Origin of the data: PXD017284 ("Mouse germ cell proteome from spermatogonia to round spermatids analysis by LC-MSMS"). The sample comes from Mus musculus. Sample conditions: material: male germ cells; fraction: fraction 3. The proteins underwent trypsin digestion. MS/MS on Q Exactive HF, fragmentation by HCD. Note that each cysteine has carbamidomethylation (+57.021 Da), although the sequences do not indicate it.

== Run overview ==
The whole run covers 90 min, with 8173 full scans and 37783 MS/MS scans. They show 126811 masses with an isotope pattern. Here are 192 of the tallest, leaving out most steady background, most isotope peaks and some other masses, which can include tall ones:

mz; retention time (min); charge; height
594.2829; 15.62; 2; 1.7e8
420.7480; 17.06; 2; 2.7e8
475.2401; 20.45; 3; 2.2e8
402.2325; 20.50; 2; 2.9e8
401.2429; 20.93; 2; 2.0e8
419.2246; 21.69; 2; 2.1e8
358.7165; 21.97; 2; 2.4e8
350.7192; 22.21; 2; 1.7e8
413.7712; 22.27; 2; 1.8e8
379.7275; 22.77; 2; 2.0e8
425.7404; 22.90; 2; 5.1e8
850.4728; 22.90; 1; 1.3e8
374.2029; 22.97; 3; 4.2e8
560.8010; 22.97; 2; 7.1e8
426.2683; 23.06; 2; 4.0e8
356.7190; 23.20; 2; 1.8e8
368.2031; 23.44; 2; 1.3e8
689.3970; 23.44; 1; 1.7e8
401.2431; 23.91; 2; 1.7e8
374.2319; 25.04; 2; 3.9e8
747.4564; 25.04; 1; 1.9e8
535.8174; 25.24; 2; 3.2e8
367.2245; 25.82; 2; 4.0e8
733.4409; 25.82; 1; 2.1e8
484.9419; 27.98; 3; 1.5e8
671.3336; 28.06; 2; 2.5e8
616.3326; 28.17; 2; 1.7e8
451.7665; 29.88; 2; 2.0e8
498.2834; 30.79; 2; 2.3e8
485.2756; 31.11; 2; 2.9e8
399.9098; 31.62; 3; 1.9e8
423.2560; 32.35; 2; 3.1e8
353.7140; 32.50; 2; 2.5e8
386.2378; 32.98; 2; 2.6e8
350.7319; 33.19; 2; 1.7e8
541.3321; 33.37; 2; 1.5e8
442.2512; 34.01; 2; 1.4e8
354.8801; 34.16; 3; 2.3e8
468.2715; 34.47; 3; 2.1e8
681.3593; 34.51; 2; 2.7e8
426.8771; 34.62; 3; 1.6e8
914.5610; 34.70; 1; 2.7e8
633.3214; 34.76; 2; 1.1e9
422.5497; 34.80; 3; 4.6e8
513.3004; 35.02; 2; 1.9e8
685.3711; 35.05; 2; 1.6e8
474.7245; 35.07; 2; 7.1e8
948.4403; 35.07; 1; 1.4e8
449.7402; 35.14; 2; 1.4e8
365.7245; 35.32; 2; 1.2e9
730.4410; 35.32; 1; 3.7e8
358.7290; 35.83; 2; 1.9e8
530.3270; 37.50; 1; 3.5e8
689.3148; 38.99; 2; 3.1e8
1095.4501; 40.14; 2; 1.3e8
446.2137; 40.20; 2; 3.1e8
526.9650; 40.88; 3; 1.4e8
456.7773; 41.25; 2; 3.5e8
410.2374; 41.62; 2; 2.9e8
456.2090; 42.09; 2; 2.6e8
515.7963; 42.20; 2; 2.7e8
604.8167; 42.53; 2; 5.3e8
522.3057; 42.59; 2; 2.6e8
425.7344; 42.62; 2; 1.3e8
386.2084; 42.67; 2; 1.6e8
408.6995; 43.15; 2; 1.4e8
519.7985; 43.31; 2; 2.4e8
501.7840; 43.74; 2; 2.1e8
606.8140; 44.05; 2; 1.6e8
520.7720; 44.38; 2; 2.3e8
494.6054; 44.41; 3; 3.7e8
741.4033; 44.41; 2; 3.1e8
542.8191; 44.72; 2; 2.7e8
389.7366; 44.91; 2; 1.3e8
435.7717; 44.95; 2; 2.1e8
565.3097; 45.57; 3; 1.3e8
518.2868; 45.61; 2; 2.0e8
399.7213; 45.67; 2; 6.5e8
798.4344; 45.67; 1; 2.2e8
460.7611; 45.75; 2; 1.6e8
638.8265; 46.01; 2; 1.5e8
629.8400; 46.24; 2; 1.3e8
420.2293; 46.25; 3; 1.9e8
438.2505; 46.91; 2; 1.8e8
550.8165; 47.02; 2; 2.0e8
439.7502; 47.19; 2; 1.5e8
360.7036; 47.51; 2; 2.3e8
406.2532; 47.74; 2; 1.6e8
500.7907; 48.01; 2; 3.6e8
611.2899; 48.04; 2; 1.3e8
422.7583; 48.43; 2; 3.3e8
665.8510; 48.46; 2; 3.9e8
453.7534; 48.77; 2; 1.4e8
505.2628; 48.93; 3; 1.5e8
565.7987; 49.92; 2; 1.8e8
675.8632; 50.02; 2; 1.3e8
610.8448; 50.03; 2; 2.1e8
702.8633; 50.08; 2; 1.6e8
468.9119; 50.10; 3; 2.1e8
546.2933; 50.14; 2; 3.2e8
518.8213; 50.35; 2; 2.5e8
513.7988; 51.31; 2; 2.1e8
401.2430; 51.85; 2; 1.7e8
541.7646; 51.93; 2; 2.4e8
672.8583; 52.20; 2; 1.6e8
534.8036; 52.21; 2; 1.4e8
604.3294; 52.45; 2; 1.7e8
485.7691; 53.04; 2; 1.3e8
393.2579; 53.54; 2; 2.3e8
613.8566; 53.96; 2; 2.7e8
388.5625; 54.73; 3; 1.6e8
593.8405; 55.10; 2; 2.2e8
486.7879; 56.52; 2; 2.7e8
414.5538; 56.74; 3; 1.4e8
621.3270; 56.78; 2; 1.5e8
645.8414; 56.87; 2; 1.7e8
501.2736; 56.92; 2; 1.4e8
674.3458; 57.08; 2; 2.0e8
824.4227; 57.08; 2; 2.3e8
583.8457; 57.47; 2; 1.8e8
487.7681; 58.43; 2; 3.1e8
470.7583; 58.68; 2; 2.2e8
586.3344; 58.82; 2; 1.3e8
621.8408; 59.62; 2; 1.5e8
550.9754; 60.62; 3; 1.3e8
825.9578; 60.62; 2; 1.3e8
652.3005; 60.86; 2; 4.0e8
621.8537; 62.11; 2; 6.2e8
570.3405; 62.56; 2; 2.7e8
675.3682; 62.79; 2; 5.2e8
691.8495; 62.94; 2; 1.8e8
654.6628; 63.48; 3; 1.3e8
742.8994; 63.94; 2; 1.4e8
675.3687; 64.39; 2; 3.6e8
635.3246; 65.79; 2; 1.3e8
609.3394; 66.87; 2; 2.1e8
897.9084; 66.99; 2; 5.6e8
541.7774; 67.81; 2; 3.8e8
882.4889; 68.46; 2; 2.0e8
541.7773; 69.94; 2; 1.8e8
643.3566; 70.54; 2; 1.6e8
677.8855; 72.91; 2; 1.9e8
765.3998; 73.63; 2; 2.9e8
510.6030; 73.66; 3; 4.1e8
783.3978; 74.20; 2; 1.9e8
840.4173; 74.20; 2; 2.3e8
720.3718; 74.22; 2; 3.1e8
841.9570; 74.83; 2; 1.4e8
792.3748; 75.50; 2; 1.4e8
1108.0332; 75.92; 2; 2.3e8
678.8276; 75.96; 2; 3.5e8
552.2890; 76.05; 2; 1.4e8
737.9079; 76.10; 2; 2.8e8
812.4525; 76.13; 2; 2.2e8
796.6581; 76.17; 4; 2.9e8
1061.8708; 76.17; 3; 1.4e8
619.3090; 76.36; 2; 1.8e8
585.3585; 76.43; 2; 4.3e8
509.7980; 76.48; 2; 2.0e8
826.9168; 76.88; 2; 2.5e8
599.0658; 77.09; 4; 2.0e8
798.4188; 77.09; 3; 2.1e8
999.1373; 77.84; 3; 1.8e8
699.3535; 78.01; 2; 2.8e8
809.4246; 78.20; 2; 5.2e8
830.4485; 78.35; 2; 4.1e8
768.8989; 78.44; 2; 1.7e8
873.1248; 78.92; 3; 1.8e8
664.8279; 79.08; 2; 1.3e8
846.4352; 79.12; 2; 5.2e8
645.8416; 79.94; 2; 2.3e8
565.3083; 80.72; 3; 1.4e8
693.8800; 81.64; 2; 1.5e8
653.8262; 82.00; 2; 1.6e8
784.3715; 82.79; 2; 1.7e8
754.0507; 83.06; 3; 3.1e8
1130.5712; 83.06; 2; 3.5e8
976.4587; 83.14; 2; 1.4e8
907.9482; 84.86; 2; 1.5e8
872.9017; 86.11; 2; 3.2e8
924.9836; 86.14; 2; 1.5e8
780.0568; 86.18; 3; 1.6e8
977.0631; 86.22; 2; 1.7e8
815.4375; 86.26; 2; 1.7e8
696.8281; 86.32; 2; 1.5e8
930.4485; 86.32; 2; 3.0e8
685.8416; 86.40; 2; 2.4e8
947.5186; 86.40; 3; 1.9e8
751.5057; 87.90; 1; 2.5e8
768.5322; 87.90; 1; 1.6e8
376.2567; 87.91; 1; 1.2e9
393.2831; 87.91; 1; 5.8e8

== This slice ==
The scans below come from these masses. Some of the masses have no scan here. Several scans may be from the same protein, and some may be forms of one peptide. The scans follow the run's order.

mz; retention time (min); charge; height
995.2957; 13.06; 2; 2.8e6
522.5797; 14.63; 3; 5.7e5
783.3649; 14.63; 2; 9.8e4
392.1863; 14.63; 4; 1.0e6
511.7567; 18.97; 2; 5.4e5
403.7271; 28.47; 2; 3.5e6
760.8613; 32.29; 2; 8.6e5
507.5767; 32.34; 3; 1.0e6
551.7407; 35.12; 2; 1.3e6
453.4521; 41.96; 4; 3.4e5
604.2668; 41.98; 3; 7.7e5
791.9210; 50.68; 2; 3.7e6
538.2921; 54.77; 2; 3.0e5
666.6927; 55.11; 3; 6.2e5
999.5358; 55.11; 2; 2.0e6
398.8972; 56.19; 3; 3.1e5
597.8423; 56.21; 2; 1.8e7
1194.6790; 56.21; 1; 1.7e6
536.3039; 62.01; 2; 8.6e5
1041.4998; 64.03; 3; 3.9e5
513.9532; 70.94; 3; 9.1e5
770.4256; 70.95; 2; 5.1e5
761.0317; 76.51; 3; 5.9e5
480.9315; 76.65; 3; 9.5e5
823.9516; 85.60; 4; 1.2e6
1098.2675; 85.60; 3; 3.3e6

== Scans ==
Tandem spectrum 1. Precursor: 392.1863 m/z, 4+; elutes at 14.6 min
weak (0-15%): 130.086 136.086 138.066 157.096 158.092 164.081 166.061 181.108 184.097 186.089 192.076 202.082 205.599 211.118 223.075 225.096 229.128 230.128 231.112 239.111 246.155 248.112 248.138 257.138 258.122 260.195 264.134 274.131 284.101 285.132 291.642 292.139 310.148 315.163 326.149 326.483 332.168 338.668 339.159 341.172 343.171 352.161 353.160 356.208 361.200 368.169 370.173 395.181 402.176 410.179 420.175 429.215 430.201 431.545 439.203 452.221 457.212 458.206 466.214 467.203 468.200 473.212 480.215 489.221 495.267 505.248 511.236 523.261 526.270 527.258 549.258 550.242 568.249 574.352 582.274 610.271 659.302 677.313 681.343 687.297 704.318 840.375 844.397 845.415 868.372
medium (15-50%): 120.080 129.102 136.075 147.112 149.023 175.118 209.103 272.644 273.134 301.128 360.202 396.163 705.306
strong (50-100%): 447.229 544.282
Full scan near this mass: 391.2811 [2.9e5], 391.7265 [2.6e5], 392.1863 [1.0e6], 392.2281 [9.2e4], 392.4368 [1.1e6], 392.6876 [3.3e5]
Labelled peaks:
m/z 175.118: y_1 +R
m/z 246.155: y_2 +A
m/z 447.229: y_4 +SN
m/z 544.282: y_5 +P
m/z 272.644: y_5 2+
m/z 681.343: y_6 +H
m/z 341.172: y_6 2+
m/z 844.397: y_7 +Y
m/z 158.092: y_1-NH3
m/z 229.128: y_2-NH3
m/z 343.171: y_3-NH3
m/z 429.215: y_4-H2O
m/z 430.201: y_4-NH3
m/z 526.270: y_5-H2O
m/z 527.258: y_5-NH3
m/z 264.134: y_5-NH3 2+
m/z 332.168: y_6-H2O 2+
m/z 258.122: b_2-H2O
m/z 395.181: b_3-H2O
m/z 396.163: b_3-NH3
m/z 466.214: b_4-H2O
m/z 467.203: b_4-NH3
m/z 568.249: b_5-NH3
m/z 704.318: b_6-H2O
m/z 705.306: b_6-NH3
m/z 353.160: b_6-NH3 2+
m/z 868.372: b_7-NH3
m/z 248.138: a_2
m/z 181.108: internal-HA-CO
m/z 202.082: internal-SN
m/z 209.103: internal-HA
m/z 211.118: internal-TH-CO
m/z 239.111: internal-TH
m/z 257.138: internal-FH-CO
m/z 273.134: internal-HY-CO
m/z 285.132: internal-FH
m/z 292.139: internal-HAT-H2O
m/z 301.128: internal-HY
m/z 310.148: internal-HAT
m/z 370.173: internal-PSNA
m/z 402.176: internal-THY
m/z 473.212: internal-ATHY
m/z 120.080: imm. F
m/z 136.075: imm. Y
Top candidate: QFHATHYHPSNAR
Confidence: confident
Other possibilities: nothing close

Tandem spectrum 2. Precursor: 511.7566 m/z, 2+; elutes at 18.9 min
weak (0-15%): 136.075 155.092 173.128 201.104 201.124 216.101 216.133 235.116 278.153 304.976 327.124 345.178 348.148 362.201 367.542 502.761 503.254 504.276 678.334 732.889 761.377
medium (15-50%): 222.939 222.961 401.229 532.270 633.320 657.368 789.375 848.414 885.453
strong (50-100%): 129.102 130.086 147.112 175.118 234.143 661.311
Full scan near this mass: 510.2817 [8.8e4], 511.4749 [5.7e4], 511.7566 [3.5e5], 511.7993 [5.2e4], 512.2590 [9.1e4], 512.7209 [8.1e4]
Labelled peaks:
m/z 147.112: y_1 +K
m/z 234.143: y_2 +S
m/z 362.201: y_3 +Q
m/z 401.229: b_3 +RLM
m/z 532.270: b_4 +M
m/z 661.311: b_5 +E
m/z 789.375: b_6 +Q
m/z 129.102: y_1-H2O
m/z 130.086: y_1-NH3
m/z 216.133: y_2-H2O
m/z 345.178: y_3-NH3
m/z 504.276: a_4
m/z 633.320: a_5
m/z 761.377: a_6
Top candidate: RLMMEQSK
Confidence: confident
Other possibilities: nothing close

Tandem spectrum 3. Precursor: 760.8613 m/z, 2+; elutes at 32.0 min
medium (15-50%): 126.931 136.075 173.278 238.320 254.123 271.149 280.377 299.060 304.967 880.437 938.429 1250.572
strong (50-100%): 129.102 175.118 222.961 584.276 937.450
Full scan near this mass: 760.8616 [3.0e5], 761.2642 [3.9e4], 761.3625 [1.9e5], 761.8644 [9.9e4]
Labelled peaks:
m/z 175.118: y_1 +R
m/z 937.450: y_8
m/z 1250.572: y_11 +PTD
m/z 271.149: b_2 +NR
m/z 584.276: b_5 +PTD
m/z 254.123: b_2-NH3
m/z 136.075: imm. Y
Top candidate: NRPTDGPPNSFYR
Confidence: probable
Other possibilities: nothing close

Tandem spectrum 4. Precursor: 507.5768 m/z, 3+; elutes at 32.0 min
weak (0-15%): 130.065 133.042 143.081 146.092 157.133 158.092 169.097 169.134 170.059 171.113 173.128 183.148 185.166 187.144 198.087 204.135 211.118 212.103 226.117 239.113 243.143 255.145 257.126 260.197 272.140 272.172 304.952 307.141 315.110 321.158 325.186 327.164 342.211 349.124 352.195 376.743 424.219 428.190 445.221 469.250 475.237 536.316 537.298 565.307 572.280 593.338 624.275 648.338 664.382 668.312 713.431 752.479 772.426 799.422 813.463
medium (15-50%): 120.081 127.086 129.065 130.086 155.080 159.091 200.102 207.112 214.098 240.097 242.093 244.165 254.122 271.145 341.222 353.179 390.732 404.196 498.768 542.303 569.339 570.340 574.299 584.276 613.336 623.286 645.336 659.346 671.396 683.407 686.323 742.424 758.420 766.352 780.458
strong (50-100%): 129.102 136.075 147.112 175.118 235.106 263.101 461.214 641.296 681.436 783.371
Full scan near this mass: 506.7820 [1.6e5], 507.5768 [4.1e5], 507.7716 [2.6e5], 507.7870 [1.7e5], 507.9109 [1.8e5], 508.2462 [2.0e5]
Labelled peaks:
m/z 175.118: y_1 +R
m/z 572.280: y_4 +SFY
m/z 686.323: y_5 +N
m/z 783.371: y_6 +P
m/z 469.250: b_4
m/z 584.276: b_5 +D
m/z 641.296: b_6 +G
m/z 158.092: y_1-NH3
m/z 668.312: y_5-H2O
m/z 766.352: y_6-NH3
m/z 254.122: b_2-NH3
m/z 623.286: b_6-H2O
m/z 624.275: b_6-NH3
m/z 120.081: imm. F
m/z 136.075: imm. Y
Top candidate: NRPTDGPPNSFYR
Confidence: confident
Other possibilities: nothing close

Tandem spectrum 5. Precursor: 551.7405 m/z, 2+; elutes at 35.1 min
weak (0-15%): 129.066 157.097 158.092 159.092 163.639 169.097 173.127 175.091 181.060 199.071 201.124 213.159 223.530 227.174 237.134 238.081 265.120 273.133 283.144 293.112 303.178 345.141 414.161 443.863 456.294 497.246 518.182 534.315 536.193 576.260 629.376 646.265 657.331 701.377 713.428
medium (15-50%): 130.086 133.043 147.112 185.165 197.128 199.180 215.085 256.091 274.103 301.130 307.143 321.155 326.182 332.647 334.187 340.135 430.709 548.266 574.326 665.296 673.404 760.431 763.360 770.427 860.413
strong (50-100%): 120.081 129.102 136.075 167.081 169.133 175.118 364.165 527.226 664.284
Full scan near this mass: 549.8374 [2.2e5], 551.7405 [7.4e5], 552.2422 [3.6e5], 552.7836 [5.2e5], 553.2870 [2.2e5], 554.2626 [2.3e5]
Labelled peaks:
m/z 147.112: y_1 +K
m/z 307.143: y_2 +C
m/z 364.165: y_3 +G
m/z 527.226: y_4 +Y
m/z 664.284: y_5 +H
m/z 332.647: y_5 2+
m/z 763.360: y_6 +V
m/z 860.413: y_7 +P
m/z 430.709: y_7 2+
m/z 340.135: b_3 +(pyro)-QMP
m/z 576.260: b_5 +VH
m/z 129.102: y_1-H2O
m/z 130.086: y_1-NH3
m/z 215.085: a_2
m/z 548.266: a_5
m/z 334.187: internal-PVH
m/z 518.182: internal-HYGC
m/z 133.043: imm. C(cam)
m/z 136.075: imm. Y
Top candidate: (pyro)-QMPVHYGCK
Confidence: confident
Other possibilities: nothing close

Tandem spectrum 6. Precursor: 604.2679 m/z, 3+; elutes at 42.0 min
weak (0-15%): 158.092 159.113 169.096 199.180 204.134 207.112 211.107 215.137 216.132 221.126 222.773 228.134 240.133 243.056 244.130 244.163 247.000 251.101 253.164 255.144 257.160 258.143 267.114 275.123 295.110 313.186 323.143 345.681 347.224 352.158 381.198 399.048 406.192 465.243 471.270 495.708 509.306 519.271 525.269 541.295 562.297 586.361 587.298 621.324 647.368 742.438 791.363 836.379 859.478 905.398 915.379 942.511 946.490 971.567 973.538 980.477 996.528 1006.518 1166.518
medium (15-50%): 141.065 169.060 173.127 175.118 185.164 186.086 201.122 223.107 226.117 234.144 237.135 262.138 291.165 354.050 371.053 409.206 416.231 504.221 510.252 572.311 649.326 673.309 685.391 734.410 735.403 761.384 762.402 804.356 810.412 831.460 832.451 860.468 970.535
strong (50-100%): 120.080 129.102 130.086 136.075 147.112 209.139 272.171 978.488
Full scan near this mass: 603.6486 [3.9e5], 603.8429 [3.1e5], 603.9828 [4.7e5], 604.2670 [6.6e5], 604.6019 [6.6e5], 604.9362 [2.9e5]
Labelled peaks:
m/z 147.112: y_1 +K
m/z 262.138: y_2 +D
m/z 409.206: y_3 +F
m/z 510.252: y_4 +T
m/z 673.309: y_5 +Y
m/z 804.356: y_6 +M
m/z 1166.518: y_9 +SFQ
m/z 186.086: b_2 +AN
m/z 323.143: b_6 2+
m/z 504.221: b_9 2+ +SFQ
m/z 129.102: y_1-H2O
m/z 130.086: y_1-NH3
m/z 244.130: y_2-H2O
m/z 915.379: y_7-NH3
m/z 169.060: b_2-NH3
m/z 495.708: b_9-NH3 2+
m/z 158.092: a_2
m/z 120.080: imm. F
m/z 136.075: imm. Y
Top candidate: ANANHHSFQMYTFDK
Confidence: confident
Other possibilities: nothing close

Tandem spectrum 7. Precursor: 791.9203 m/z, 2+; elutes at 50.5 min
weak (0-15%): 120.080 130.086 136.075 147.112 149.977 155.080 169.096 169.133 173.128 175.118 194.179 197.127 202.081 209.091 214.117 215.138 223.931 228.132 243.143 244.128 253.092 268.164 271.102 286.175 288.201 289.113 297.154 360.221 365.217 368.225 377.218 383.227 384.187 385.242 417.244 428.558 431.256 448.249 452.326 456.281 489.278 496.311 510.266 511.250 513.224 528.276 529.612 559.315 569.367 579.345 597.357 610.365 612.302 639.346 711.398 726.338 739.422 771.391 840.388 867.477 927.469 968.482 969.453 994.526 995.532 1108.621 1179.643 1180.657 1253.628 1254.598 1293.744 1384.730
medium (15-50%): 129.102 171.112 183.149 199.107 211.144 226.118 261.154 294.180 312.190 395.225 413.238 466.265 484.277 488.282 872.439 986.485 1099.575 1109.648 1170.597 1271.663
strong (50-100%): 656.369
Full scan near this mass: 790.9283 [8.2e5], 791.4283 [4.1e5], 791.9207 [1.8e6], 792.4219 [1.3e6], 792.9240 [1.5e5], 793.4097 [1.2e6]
Labelled peaks:
m/z 147.112: y_1 +K
m/z 261.154: y_2 +N
m/z 360.221: y_3 +V
m/z 431.256: y_4 +A
m/z 488.282: y_5 +G
m/z 559.315: y_6 +A
m/z 656.369: y_7 +P
m/z 771.391: y_8 +D
m/z 872.439: y_9 +T
m/z 986.485: y_10 +N
m/z 1099.575: y_11 +L
m/z 1170.597: y_12 +A
m/z 1271.663: y_13 +T
m/z 1384.730: y_14 +L
m/z 199.107: b_2 +TP
m/z 312.190: b_3 +L
m/z 413.238: b_4 +T
m/z 484.277: b_5 +A
m/z 597.357: b_6 +L
m/z 711.398: b_7 +N
m/z 927.469: b_9 +TD
m/z 129.102: y_1-H2O
m/z 130.086: y_1-NH3
m/z 243.143: y_2-H2O
m/z 244.128: y_2-NH3
m/z 639.346: y_7-NH3
m/z 968.482: y_10-H2O
m/z 969.453: y_10-NH3
m/z 1253.628: y_13-H2O
m/z 294.180: b_3-H2O
m/z 395.225: b_4-H2O
m/z 466.265: b_5-H2O
m/z 579.345: b_6-H2O
m/z 171.112: a_2
m/z 385.242: a_4
m/z 456.281: a_5
m/z 169.096: internal-PA
m/z 183.149: internal-PL-CO
m/z 197.127: internal-LT-H2O
m/z 211.144: internal-PL
m/z 214.117: internal-VN
m/z 215.138: internal-LT
m/z 226.118: internal-PAG
m/z 228.132: internal-LN
m/z 268.164: internal-LTA-H2O
m/z 286.175: internal-LTA
m/z 297.154: internal-PAGA
m/z 383.227: internal-PLTA
m/z 496.311: internal-PLTAL
m/z 510.266: internal-PAGAVN
Top candidate: TPLTALNTDPAGAVNK
Confidence: confident
Other possibilities: nothing close

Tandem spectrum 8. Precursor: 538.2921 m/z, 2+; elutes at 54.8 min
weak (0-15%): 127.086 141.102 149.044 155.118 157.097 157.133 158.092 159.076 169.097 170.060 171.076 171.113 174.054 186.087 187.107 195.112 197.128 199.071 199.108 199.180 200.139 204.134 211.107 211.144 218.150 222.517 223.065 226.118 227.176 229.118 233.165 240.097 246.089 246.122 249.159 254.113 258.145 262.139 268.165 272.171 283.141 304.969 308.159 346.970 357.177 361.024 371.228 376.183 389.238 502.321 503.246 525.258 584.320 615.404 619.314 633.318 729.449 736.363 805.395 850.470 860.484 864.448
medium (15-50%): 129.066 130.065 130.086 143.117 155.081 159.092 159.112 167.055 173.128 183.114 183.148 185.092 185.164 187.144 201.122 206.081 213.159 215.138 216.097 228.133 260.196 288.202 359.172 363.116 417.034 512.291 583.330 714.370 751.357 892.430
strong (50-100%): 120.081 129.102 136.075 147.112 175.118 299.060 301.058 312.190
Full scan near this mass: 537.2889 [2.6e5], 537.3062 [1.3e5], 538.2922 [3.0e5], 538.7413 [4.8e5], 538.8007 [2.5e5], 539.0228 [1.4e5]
Labelled peaks:
m/z 147.112: y_1 +K
m/z 260.196: y_2 +I
m/z 389.238: y_3 +E
m/z 502.321: y_4 +I
m/z 615.404: y_5 +L
m/z 729.449: y_6 +N
m/z 860.484: y_7 +M
m/z 216.097: b_2 +TN
m/z 129.102: y_1-H2O
m/z 130.086: y_1-NH3
m/z 371.228: y_3-H2O
m/z 199.071: b_2-NH3
Top candidate: TNMNLIEIK
Confidence: probable
Other possibilities: nothing close

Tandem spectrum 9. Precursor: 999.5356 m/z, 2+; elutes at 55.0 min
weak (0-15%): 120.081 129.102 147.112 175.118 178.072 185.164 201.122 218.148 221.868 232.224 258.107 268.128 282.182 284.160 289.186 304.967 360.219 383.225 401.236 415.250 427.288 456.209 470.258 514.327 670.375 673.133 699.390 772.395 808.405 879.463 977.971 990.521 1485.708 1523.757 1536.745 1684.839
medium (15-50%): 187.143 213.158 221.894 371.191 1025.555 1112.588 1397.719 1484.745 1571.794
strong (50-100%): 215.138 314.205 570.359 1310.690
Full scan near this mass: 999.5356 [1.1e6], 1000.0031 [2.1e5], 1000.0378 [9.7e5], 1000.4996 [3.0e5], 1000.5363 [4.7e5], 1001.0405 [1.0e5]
Labelled peaks:
m/z 147.112: y_1 +K
m/z 218.148: y_2 +A
m/z 289.186: y_3 +A
m/z 360.219: y_4 +A
m/z 570.359: y_6 +PL
m/z 699.390: y_7 +E
m/z 1025.555: y_10 +PTQ
m/z 1112.588: y_11 +S
m/z 1310.690: y_13 +PT
m/z 1397.719: y_14 +S
m/z 1484.745: y_15 +S
m/z 1571.794: y_16 +S
m/z 1684.839: y_17 +L
m/z 215.138: b_2 +TL
m/z 314.205: b_3 +V
m/z 427.288: b_4 +L
m/z 514.327: b_5 +S
m/z 129.102: y_1-H2O
m/z 201.122: y_2-NH3
m/z 670.375: b_7-H2O
m/z 187.143: a_2
m/z 990.521: prec-H2O 2+
m/z 185.164: internal-LV-CO
m/z 213.158: internal-LV
m/z 258.107: internal-QE
m/z 456.209: internal-PTQE
Top candidate: TLVLSSSPTSPTQEPLAAAK
Confidence: confident
Other possibilities: nothing close

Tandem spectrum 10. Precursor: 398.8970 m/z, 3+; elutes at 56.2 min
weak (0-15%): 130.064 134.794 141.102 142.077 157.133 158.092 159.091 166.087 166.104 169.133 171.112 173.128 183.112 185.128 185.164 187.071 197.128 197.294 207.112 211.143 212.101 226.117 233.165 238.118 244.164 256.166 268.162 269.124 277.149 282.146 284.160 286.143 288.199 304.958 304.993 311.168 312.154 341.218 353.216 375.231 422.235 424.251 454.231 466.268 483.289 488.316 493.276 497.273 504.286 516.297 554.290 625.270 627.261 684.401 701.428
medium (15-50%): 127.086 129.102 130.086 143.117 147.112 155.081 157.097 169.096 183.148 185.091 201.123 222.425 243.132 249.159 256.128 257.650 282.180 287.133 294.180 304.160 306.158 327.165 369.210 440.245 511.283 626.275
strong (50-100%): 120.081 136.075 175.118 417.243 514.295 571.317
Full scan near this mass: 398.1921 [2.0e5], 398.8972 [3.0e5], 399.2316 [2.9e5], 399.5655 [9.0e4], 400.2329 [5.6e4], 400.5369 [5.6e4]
Labelled peaks:
m/z 175.118: y_1 +R
m/z 304.160: y_2 +E
m/z 417.243: y_3 +I
m/z 514.295: y_4 +P
m/z 257.650: y_4 2+
m/z 571.317: y_5 +G
m/z 684.401: y_6 +L
m/z 185.091: b_2 +SP
m/z 256.128: b_3 +A
m/z 369.210: b_4 +I
m/z 440.245: b_5 +A
m/z 511.283: b_6 +A
m/z 158.092: y_1-NH3
m/z 287.133: y_2-NH3
m/z 497.273: y_4-NH3
m/z 554.290: y_5-NH3
m/z 238.118: b_3-H2O
m/z 422.235: b_5-H2O
m/z 493.276: b_6-H2O
m/z 157.097: a_2
m/z 341.218: a_4
m/z 483.289: a_6
m/z 127.086: internal-GP-CO
m/z 141.102: internal-PA-CO
m/z 143.117: internal-LG-CO
m/z 155.081: internal-GP
m/z 157.133: internal-AI-CO
m/z 169.096: internal-PA
m/z 171.112: internal-LG
m/z 183.148: internal-PI-CO
m/z 185.128: internal-AI
m/z 211.143: internal-PI
m/z 243.132: internal-IE
m/z 256.166: internal-AIA
m/z 268.162: internal-LGP
m/z 282.180: internal-PAI
m/z 353.216: internal-PAIA
m/z 424.251: internal-PAIAA
Top candidate: SPAIAALGPIER
Confidence: confident
Other possibilities: nothing close

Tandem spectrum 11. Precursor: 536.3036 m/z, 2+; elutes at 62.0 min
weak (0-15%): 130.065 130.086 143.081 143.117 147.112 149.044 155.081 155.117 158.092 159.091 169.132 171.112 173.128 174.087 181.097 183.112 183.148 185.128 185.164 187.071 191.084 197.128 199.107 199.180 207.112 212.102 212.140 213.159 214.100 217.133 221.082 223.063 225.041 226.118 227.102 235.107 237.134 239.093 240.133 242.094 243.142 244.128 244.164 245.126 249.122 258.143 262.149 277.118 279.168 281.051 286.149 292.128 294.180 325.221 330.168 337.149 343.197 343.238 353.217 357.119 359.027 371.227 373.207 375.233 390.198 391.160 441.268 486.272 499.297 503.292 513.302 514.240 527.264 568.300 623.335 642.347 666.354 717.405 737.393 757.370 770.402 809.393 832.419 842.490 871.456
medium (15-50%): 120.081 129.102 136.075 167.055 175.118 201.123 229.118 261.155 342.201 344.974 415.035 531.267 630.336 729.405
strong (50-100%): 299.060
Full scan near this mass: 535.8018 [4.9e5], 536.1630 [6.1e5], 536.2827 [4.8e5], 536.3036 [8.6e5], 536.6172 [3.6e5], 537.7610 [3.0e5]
Labelled peaks:
m/z 175.118: y_1 +R
m/z 531.267: y_4 +PMQ
m/z 630.336: y_5 +V
m/z 729.405: y_6 +V
m/z 842.490: y_7 +L
m/z 229.118: b_2 +DL
m/z 342.201: b_3 +L
m/z 441.268: b_4 +V
m/z 158.092: y_1-NH3
m/z 286.149: y_2-NH3
m/z 514.240: y_4-NH3
m/z 201.123: a_2
Top candidate: DLLVVPMQR picked at isotope +1
Confidence: confident
Other possibilities: nothing close

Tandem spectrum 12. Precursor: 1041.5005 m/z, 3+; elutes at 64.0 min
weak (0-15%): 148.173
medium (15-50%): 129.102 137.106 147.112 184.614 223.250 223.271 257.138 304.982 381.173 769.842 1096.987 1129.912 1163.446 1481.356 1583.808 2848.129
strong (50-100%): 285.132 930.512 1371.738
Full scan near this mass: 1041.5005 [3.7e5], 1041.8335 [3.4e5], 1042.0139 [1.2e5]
Labelled peaks:
m/z 147.112: y_1 +K
m/z 930.512: y_10
m/z 1371.738: y_15
m/z 1583.808: y_17 +PD
m/z 285.132: b_2 +HF
m/z 769.842: b_14 2+
m/z 129.102: y_1-H2O
m/z 381.173: b_3-H2O
m/z 257.138: a_2
Top candidate: HFNCAEVSNISAHAPDPASSVPSAVASGLTK picked at isotope +1
Confidence: possible
Other possibilities: nothing close

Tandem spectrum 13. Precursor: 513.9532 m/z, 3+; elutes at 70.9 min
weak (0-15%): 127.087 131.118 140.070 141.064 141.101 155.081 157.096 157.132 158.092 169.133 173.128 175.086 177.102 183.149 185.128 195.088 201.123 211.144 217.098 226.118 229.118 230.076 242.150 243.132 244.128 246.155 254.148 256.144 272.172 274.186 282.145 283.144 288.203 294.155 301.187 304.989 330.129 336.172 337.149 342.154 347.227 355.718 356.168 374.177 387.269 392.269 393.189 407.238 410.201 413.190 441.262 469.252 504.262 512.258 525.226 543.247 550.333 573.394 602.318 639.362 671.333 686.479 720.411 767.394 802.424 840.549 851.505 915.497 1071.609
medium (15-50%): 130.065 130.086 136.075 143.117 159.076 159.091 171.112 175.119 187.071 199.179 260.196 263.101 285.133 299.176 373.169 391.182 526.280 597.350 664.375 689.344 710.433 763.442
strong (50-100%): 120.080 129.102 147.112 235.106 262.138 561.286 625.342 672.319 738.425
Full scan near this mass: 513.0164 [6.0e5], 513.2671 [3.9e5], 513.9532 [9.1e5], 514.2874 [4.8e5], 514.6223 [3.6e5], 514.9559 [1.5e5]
Labelled peaks:
m/z 147.112: y_1 +K
m/z 262.138: y_2 +D
m/z 391.182: y_3 +E
m/z 504.262: y_4 +L
m/z 561.286: y_5 +G
m/z 689.344: y_6 +Q
m/z 802.424: y_7 +L
m/z 915.497: y_8 +L
m/z 1071.609: y_10 +GV
m/z 185.128: b_2 +LA
m/z 469.252: b_4 +FH
m/z 526.280: b_5 +G
m/z 625.342: b_6 +V
m/z 738.425: b_7 +L
m/z 851.505: b_8 +L
m/z 129.102: y_1-H2O
m/z 130.086: y_1-NH3
m/z 244.128: y_2-H2O
m/z 373.169: y_3-H2O
m/z 671.333: y_6-H2O
m/z 672.319: y_6-NH3
m/z 336.172: y_6-H2O 2+
m/z 720.411: b_7-H2O
m/z 157.132: a_2
m/z 597.350: a_6
m/z 710.433: a_7
m/z 143.117: internal-GL-CO
m/z 157.096: internal-GV
m/z 171.112: internal-GL
m/z 195.088: internal-HG
m/z 242.150: internal-LQ
m/z 243.132: internal-LE
m/z 285.133: internal-FH
m/z 294.155: internal-HGV
m/z 342.154: internal-FHG
m/z 356.168: internal-AFH
m/z 407.238: internal-HGVL
m/z 413.190: internal-AFHG
m/z 120.080: imm. F
Top candidate: LAFHGVLLQGLEDK
Confidence: confident
Other possibilities: nothing close

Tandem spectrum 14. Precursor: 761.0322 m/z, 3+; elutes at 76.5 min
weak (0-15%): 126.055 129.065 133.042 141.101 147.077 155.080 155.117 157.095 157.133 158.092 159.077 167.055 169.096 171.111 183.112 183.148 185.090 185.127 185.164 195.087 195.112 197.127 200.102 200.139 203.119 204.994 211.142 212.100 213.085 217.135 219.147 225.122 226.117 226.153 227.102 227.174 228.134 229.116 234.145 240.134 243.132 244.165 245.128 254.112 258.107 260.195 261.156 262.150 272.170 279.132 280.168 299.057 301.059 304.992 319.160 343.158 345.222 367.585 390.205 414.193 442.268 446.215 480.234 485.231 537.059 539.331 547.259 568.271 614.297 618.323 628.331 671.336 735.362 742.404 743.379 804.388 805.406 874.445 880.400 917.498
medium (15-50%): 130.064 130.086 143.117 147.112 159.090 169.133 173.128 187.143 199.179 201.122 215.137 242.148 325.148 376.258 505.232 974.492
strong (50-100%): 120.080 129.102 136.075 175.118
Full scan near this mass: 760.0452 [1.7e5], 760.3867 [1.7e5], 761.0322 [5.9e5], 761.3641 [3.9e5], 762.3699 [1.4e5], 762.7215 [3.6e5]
Labelled peaks:
m/z 175.118: y_1 +R
m/z 262.150: y_2 +S
m/z 390.205: y_4 +AG
m/z 505.232: y_5 +D
m/z 618.323: y_6 +I
m/z 804.388: y_7 +W
m/z 917.498: y_8 +L
m/z 974.492: y_9 +G
m/z 171.111: b_2 +VA
m/z 158.092: y_1-NH3
m/z 245.128: y_2-NH3
m/z 240.134: b_3-H2O
m/z 143.117: a_2
m/z 133.042: imm. C(cam)
m/z 159.090: imm. W
Top candidate: VASENSGLSTCTVGLWIDAGSR picked at isotope +1
Confidence: probable
Other possibilities: nothing close

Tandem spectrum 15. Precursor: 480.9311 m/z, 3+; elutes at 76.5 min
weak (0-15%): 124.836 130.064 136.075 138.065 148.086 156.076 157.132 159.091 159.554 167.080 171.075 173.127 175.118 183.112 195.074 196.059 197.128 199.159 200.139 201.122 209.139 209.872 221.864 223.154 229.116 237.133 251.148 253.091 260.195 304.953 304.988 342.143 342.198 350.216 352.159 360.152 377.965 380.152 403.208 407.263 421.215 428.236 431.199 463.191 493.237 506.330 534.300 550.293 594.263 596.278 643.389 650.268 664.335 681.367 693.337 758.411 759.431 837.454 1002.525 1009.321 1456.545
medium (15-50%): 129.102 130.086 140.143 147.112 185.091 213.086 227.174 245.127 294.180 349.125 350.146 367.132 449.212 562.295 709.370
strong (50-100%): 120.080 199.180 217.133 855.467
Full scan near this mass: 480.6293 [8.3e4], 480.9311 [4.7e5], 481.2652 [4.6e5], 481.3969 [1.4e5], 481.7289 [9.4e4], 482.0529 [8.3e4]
Labelled peaks:
m/z 147.112: y_1 +K
m/z 294.180: y_2 +F
m/z 407.263: y_3 +I
m/z 506.330: y_4 +V
m/z 643.389: y_5 +H
m/z 758.411: y_6 +D
m/z 855.467: y_7 +P
m/z 428.236: y_7 2+
m/z 1002.525: y_8 +F
m/z 550.293: y_9 2+ +P
m/z 227.174: b_2 +LL
m/z 342.198: b_3 +D
m/z 129.102: y_1-H2O
m/z 130.086: y_1-NH3
m/z 837.454: y_7-H2O
m/z 199.180: a_2
m/z 185.091: internal-DP-CO
m/z 201.122: internal-LD-CO
m/z 209.139: internal-HV-CO
m/z 213.086: internal-DP
m/z 217.133: internal-PF-CO
m/z 229.116: internal-LD
m/z 237.133: internal-HV
m/z 245.127: internal-PF
m/z 253.091: internal-DH
m/z 350.146: internal-PDH
m/z 350.216: internal-HVI
m/z 352.159: internal-DHV
m/z 360.152: internal-DPF
m/z 449.212: internal-PDHV
m/z 562.295: internal-PDHVI
m/z 594.263: internal-PFPDH
m/z 120.080: imm. F
Top candidate: LLDPFPDHVIFK
Confidence: confident
Other possibilities: nothing close

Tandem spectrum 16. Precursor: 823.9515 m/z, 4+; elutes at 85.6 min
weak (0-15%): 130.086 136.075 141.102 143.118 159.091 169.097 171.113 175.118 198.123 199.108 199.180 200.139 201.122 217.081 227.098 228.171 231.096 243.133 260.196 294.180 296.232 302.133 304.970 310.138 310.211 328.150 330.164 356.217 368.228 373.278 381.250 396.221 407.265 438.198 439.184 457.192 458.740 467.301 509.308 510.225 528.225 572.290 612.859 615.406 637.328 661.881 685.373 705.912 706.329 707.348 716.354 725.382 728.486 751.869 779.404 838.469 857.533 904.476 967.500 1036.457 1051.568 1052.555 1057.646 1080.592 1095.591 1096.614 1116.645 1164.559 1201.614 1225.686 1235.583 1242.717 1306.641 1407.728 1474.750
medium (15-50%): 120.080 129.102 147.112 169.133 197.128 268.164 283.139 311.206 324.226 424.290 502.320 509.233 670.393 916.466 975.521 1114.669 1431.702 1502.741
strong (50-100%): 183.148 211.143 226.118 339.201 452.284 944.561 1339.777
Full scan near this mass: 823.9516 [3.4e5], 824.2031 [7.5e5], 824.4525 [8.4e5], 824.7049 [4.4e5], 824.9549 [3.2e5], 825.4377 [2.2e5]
Labelled peaks:
m/z 147.112: y_1 +K
m/z 260.196: y_2 +L
m/z 373.278: y_3 +L
m/z 502.320: y_4 +E
m/z 615.406: y_5 +I
m/z 728.486: y_6 +L
m/z 857.533: y_7 +E
m/z 944.561: y_8 +S
m/z 1057.646: y_9 +I
m/z 1114.669: y_10 +G
m/z 1242.717: y_11 +Q
m/z 1339.777: y_12 +P
m/z 670.393: y_12 2+
m/z 705.912: y_13 2+ +A
m/z 226.118: b_3 +GAP
m/z 339.201: b_4 +I
m/z 452.284: b_5 +I
m/z 129.102: y_1-H2O
m/z 130.086: y_1-NH3
m/z 1225.686: y_11-NH3
m/z 612.859: y_11-H2O 2+
m/z 661.881: y_12-NH3 2+
m/z 198.123: a_3
m/z 311.206: a_4
m/z 424.290: a_5
m/z 268.164: internal-PVA
m/z 283.139: internal-PQG
m/z 302.133: internal-TEA
m/z 310.138: internal-PET-H2O
m/z 310.211: internal-IPV
m/z 324.226: internal-PII
m/z 328.150: internal-PET
m/z 330.164: internal-ISE
m/z 356.217: internal-ELI
m/z 368.228: internal-AAKP
m/z 381.250: internal-IPVA
m/z 396.221: internal-PQGI
m/z 438.198: internal-PGGPE
m/z 457.192: internal-PETE
m/z 509.233: internal-PGGPEA
m/z 528.225: internal-PETEA
Top candidate: GAPIIPVAAKPGGPEAPETEAPQGISELIELLK
Confidence: confident
Other possibilities: nothing close

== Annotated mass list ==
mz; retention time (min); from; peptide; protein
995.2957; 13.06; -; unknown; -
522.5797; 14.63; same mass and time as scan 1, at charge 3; QFHATHYHPSNAR; Pitrm1
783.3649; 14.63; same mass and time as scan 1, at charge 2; QFHATHYHPSNAR; Pitrm1
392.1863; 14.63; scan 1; QFHATHYHPSNAR; Pitrm1
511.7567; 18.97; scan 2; RLMMEQSK; Akap8l
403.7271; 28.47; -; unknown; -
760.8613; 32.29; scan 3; NRPTDGPPNSFYR; Fbxw11
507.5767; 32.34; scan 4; NRPTDGPPNSFYR; Fbxw11
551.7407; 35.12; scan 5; (pyro)-QMPVHYGCK; Bckdha
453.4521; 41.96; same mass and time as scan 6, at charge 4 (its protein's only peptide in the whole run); ANANHHSFQMYTFDK; Vav2 (rests on one peptide)
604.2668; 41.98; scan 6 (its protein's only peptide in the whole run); ANANHHSFQMYTFDK; Vav2 (rests on one peptide)
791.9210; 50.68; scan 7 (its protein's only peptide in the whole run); TPLTALNTDPAGAVNK; Id4 (rests on one peptide)
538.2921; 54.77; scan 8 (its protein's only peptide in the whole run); TNMNLIEIK; Slf1 (rests on one peptide)
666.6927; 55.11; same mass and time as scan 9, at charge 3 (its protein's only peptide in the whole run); TLVLSSSPTSPTQEPLAAAK; Rab3ip (rests on one peptide)
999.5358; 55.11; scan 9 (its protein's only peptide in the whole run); TLVLSSSPTSPTQEPLAAAK; Rab3ip (rests on one peptide)
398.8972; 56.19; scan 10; SPAIAALGPIER; Pmpcb
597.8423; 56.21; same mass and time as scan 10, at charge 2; SPAIAALGPIER; Pmpcb
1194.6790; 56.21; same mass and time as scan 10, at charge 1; SPAIAALGPIER; Pmpcb
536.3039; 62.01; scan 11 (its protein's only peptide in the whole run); DLLVVPMQR picked at isotope +1; Vav2 (or a close relative) (rests on one peptide)
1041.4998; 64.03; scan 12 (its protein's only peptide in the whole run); HFNCAEVSNISAHAPDPASSVPSAVASGLTK picked at isotope +1 (uncertain); Rab3ip, if the peptide is right (rests on one peptide)
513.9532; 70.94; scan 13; LAFHGVLLQGLEDK; Eefsec
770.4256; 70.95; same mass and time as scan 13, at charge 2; LAFHGVLLQGLEDK; Eefsec
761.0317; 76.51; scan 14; VASENSGLSTCTVGLWIDAGSR picked at isotope +1; Pmpcb
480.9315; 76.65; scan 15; LLDPFPDHVIFK; Atm
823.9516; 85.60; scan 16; GAPIIPVAAKPGGPEAPETEAPQGISELIELLK; Eefsec
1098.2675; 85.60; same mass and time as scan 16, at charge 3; GAPIIPVAAKPGGPEAPETEAPQGISELIELLK; Eefsec

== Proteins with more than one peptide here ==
- Scans 6 and 11: 2 peptides of Guanine nucleotide exchange factor VAV2 (Vav2, Q60992). These scans cover residues 322-330 and 509-523 of its 868 residues. 1 of the peptides could also come from a close relative.
- Scans 10 and 14: 2 peptides of Mitochondrial-processing peptidase subunit beta (Pmpcb, Q9CXT8). These scans cover residues 69-90 and 462-473 of its 489 residues.
- Scans 13 and 16: 2 peptides of Selenocysteine-specific elongation factor (Eefsec, Q9JHW4). These scans cover residues 164-196 and 431-444 of its 583 residues.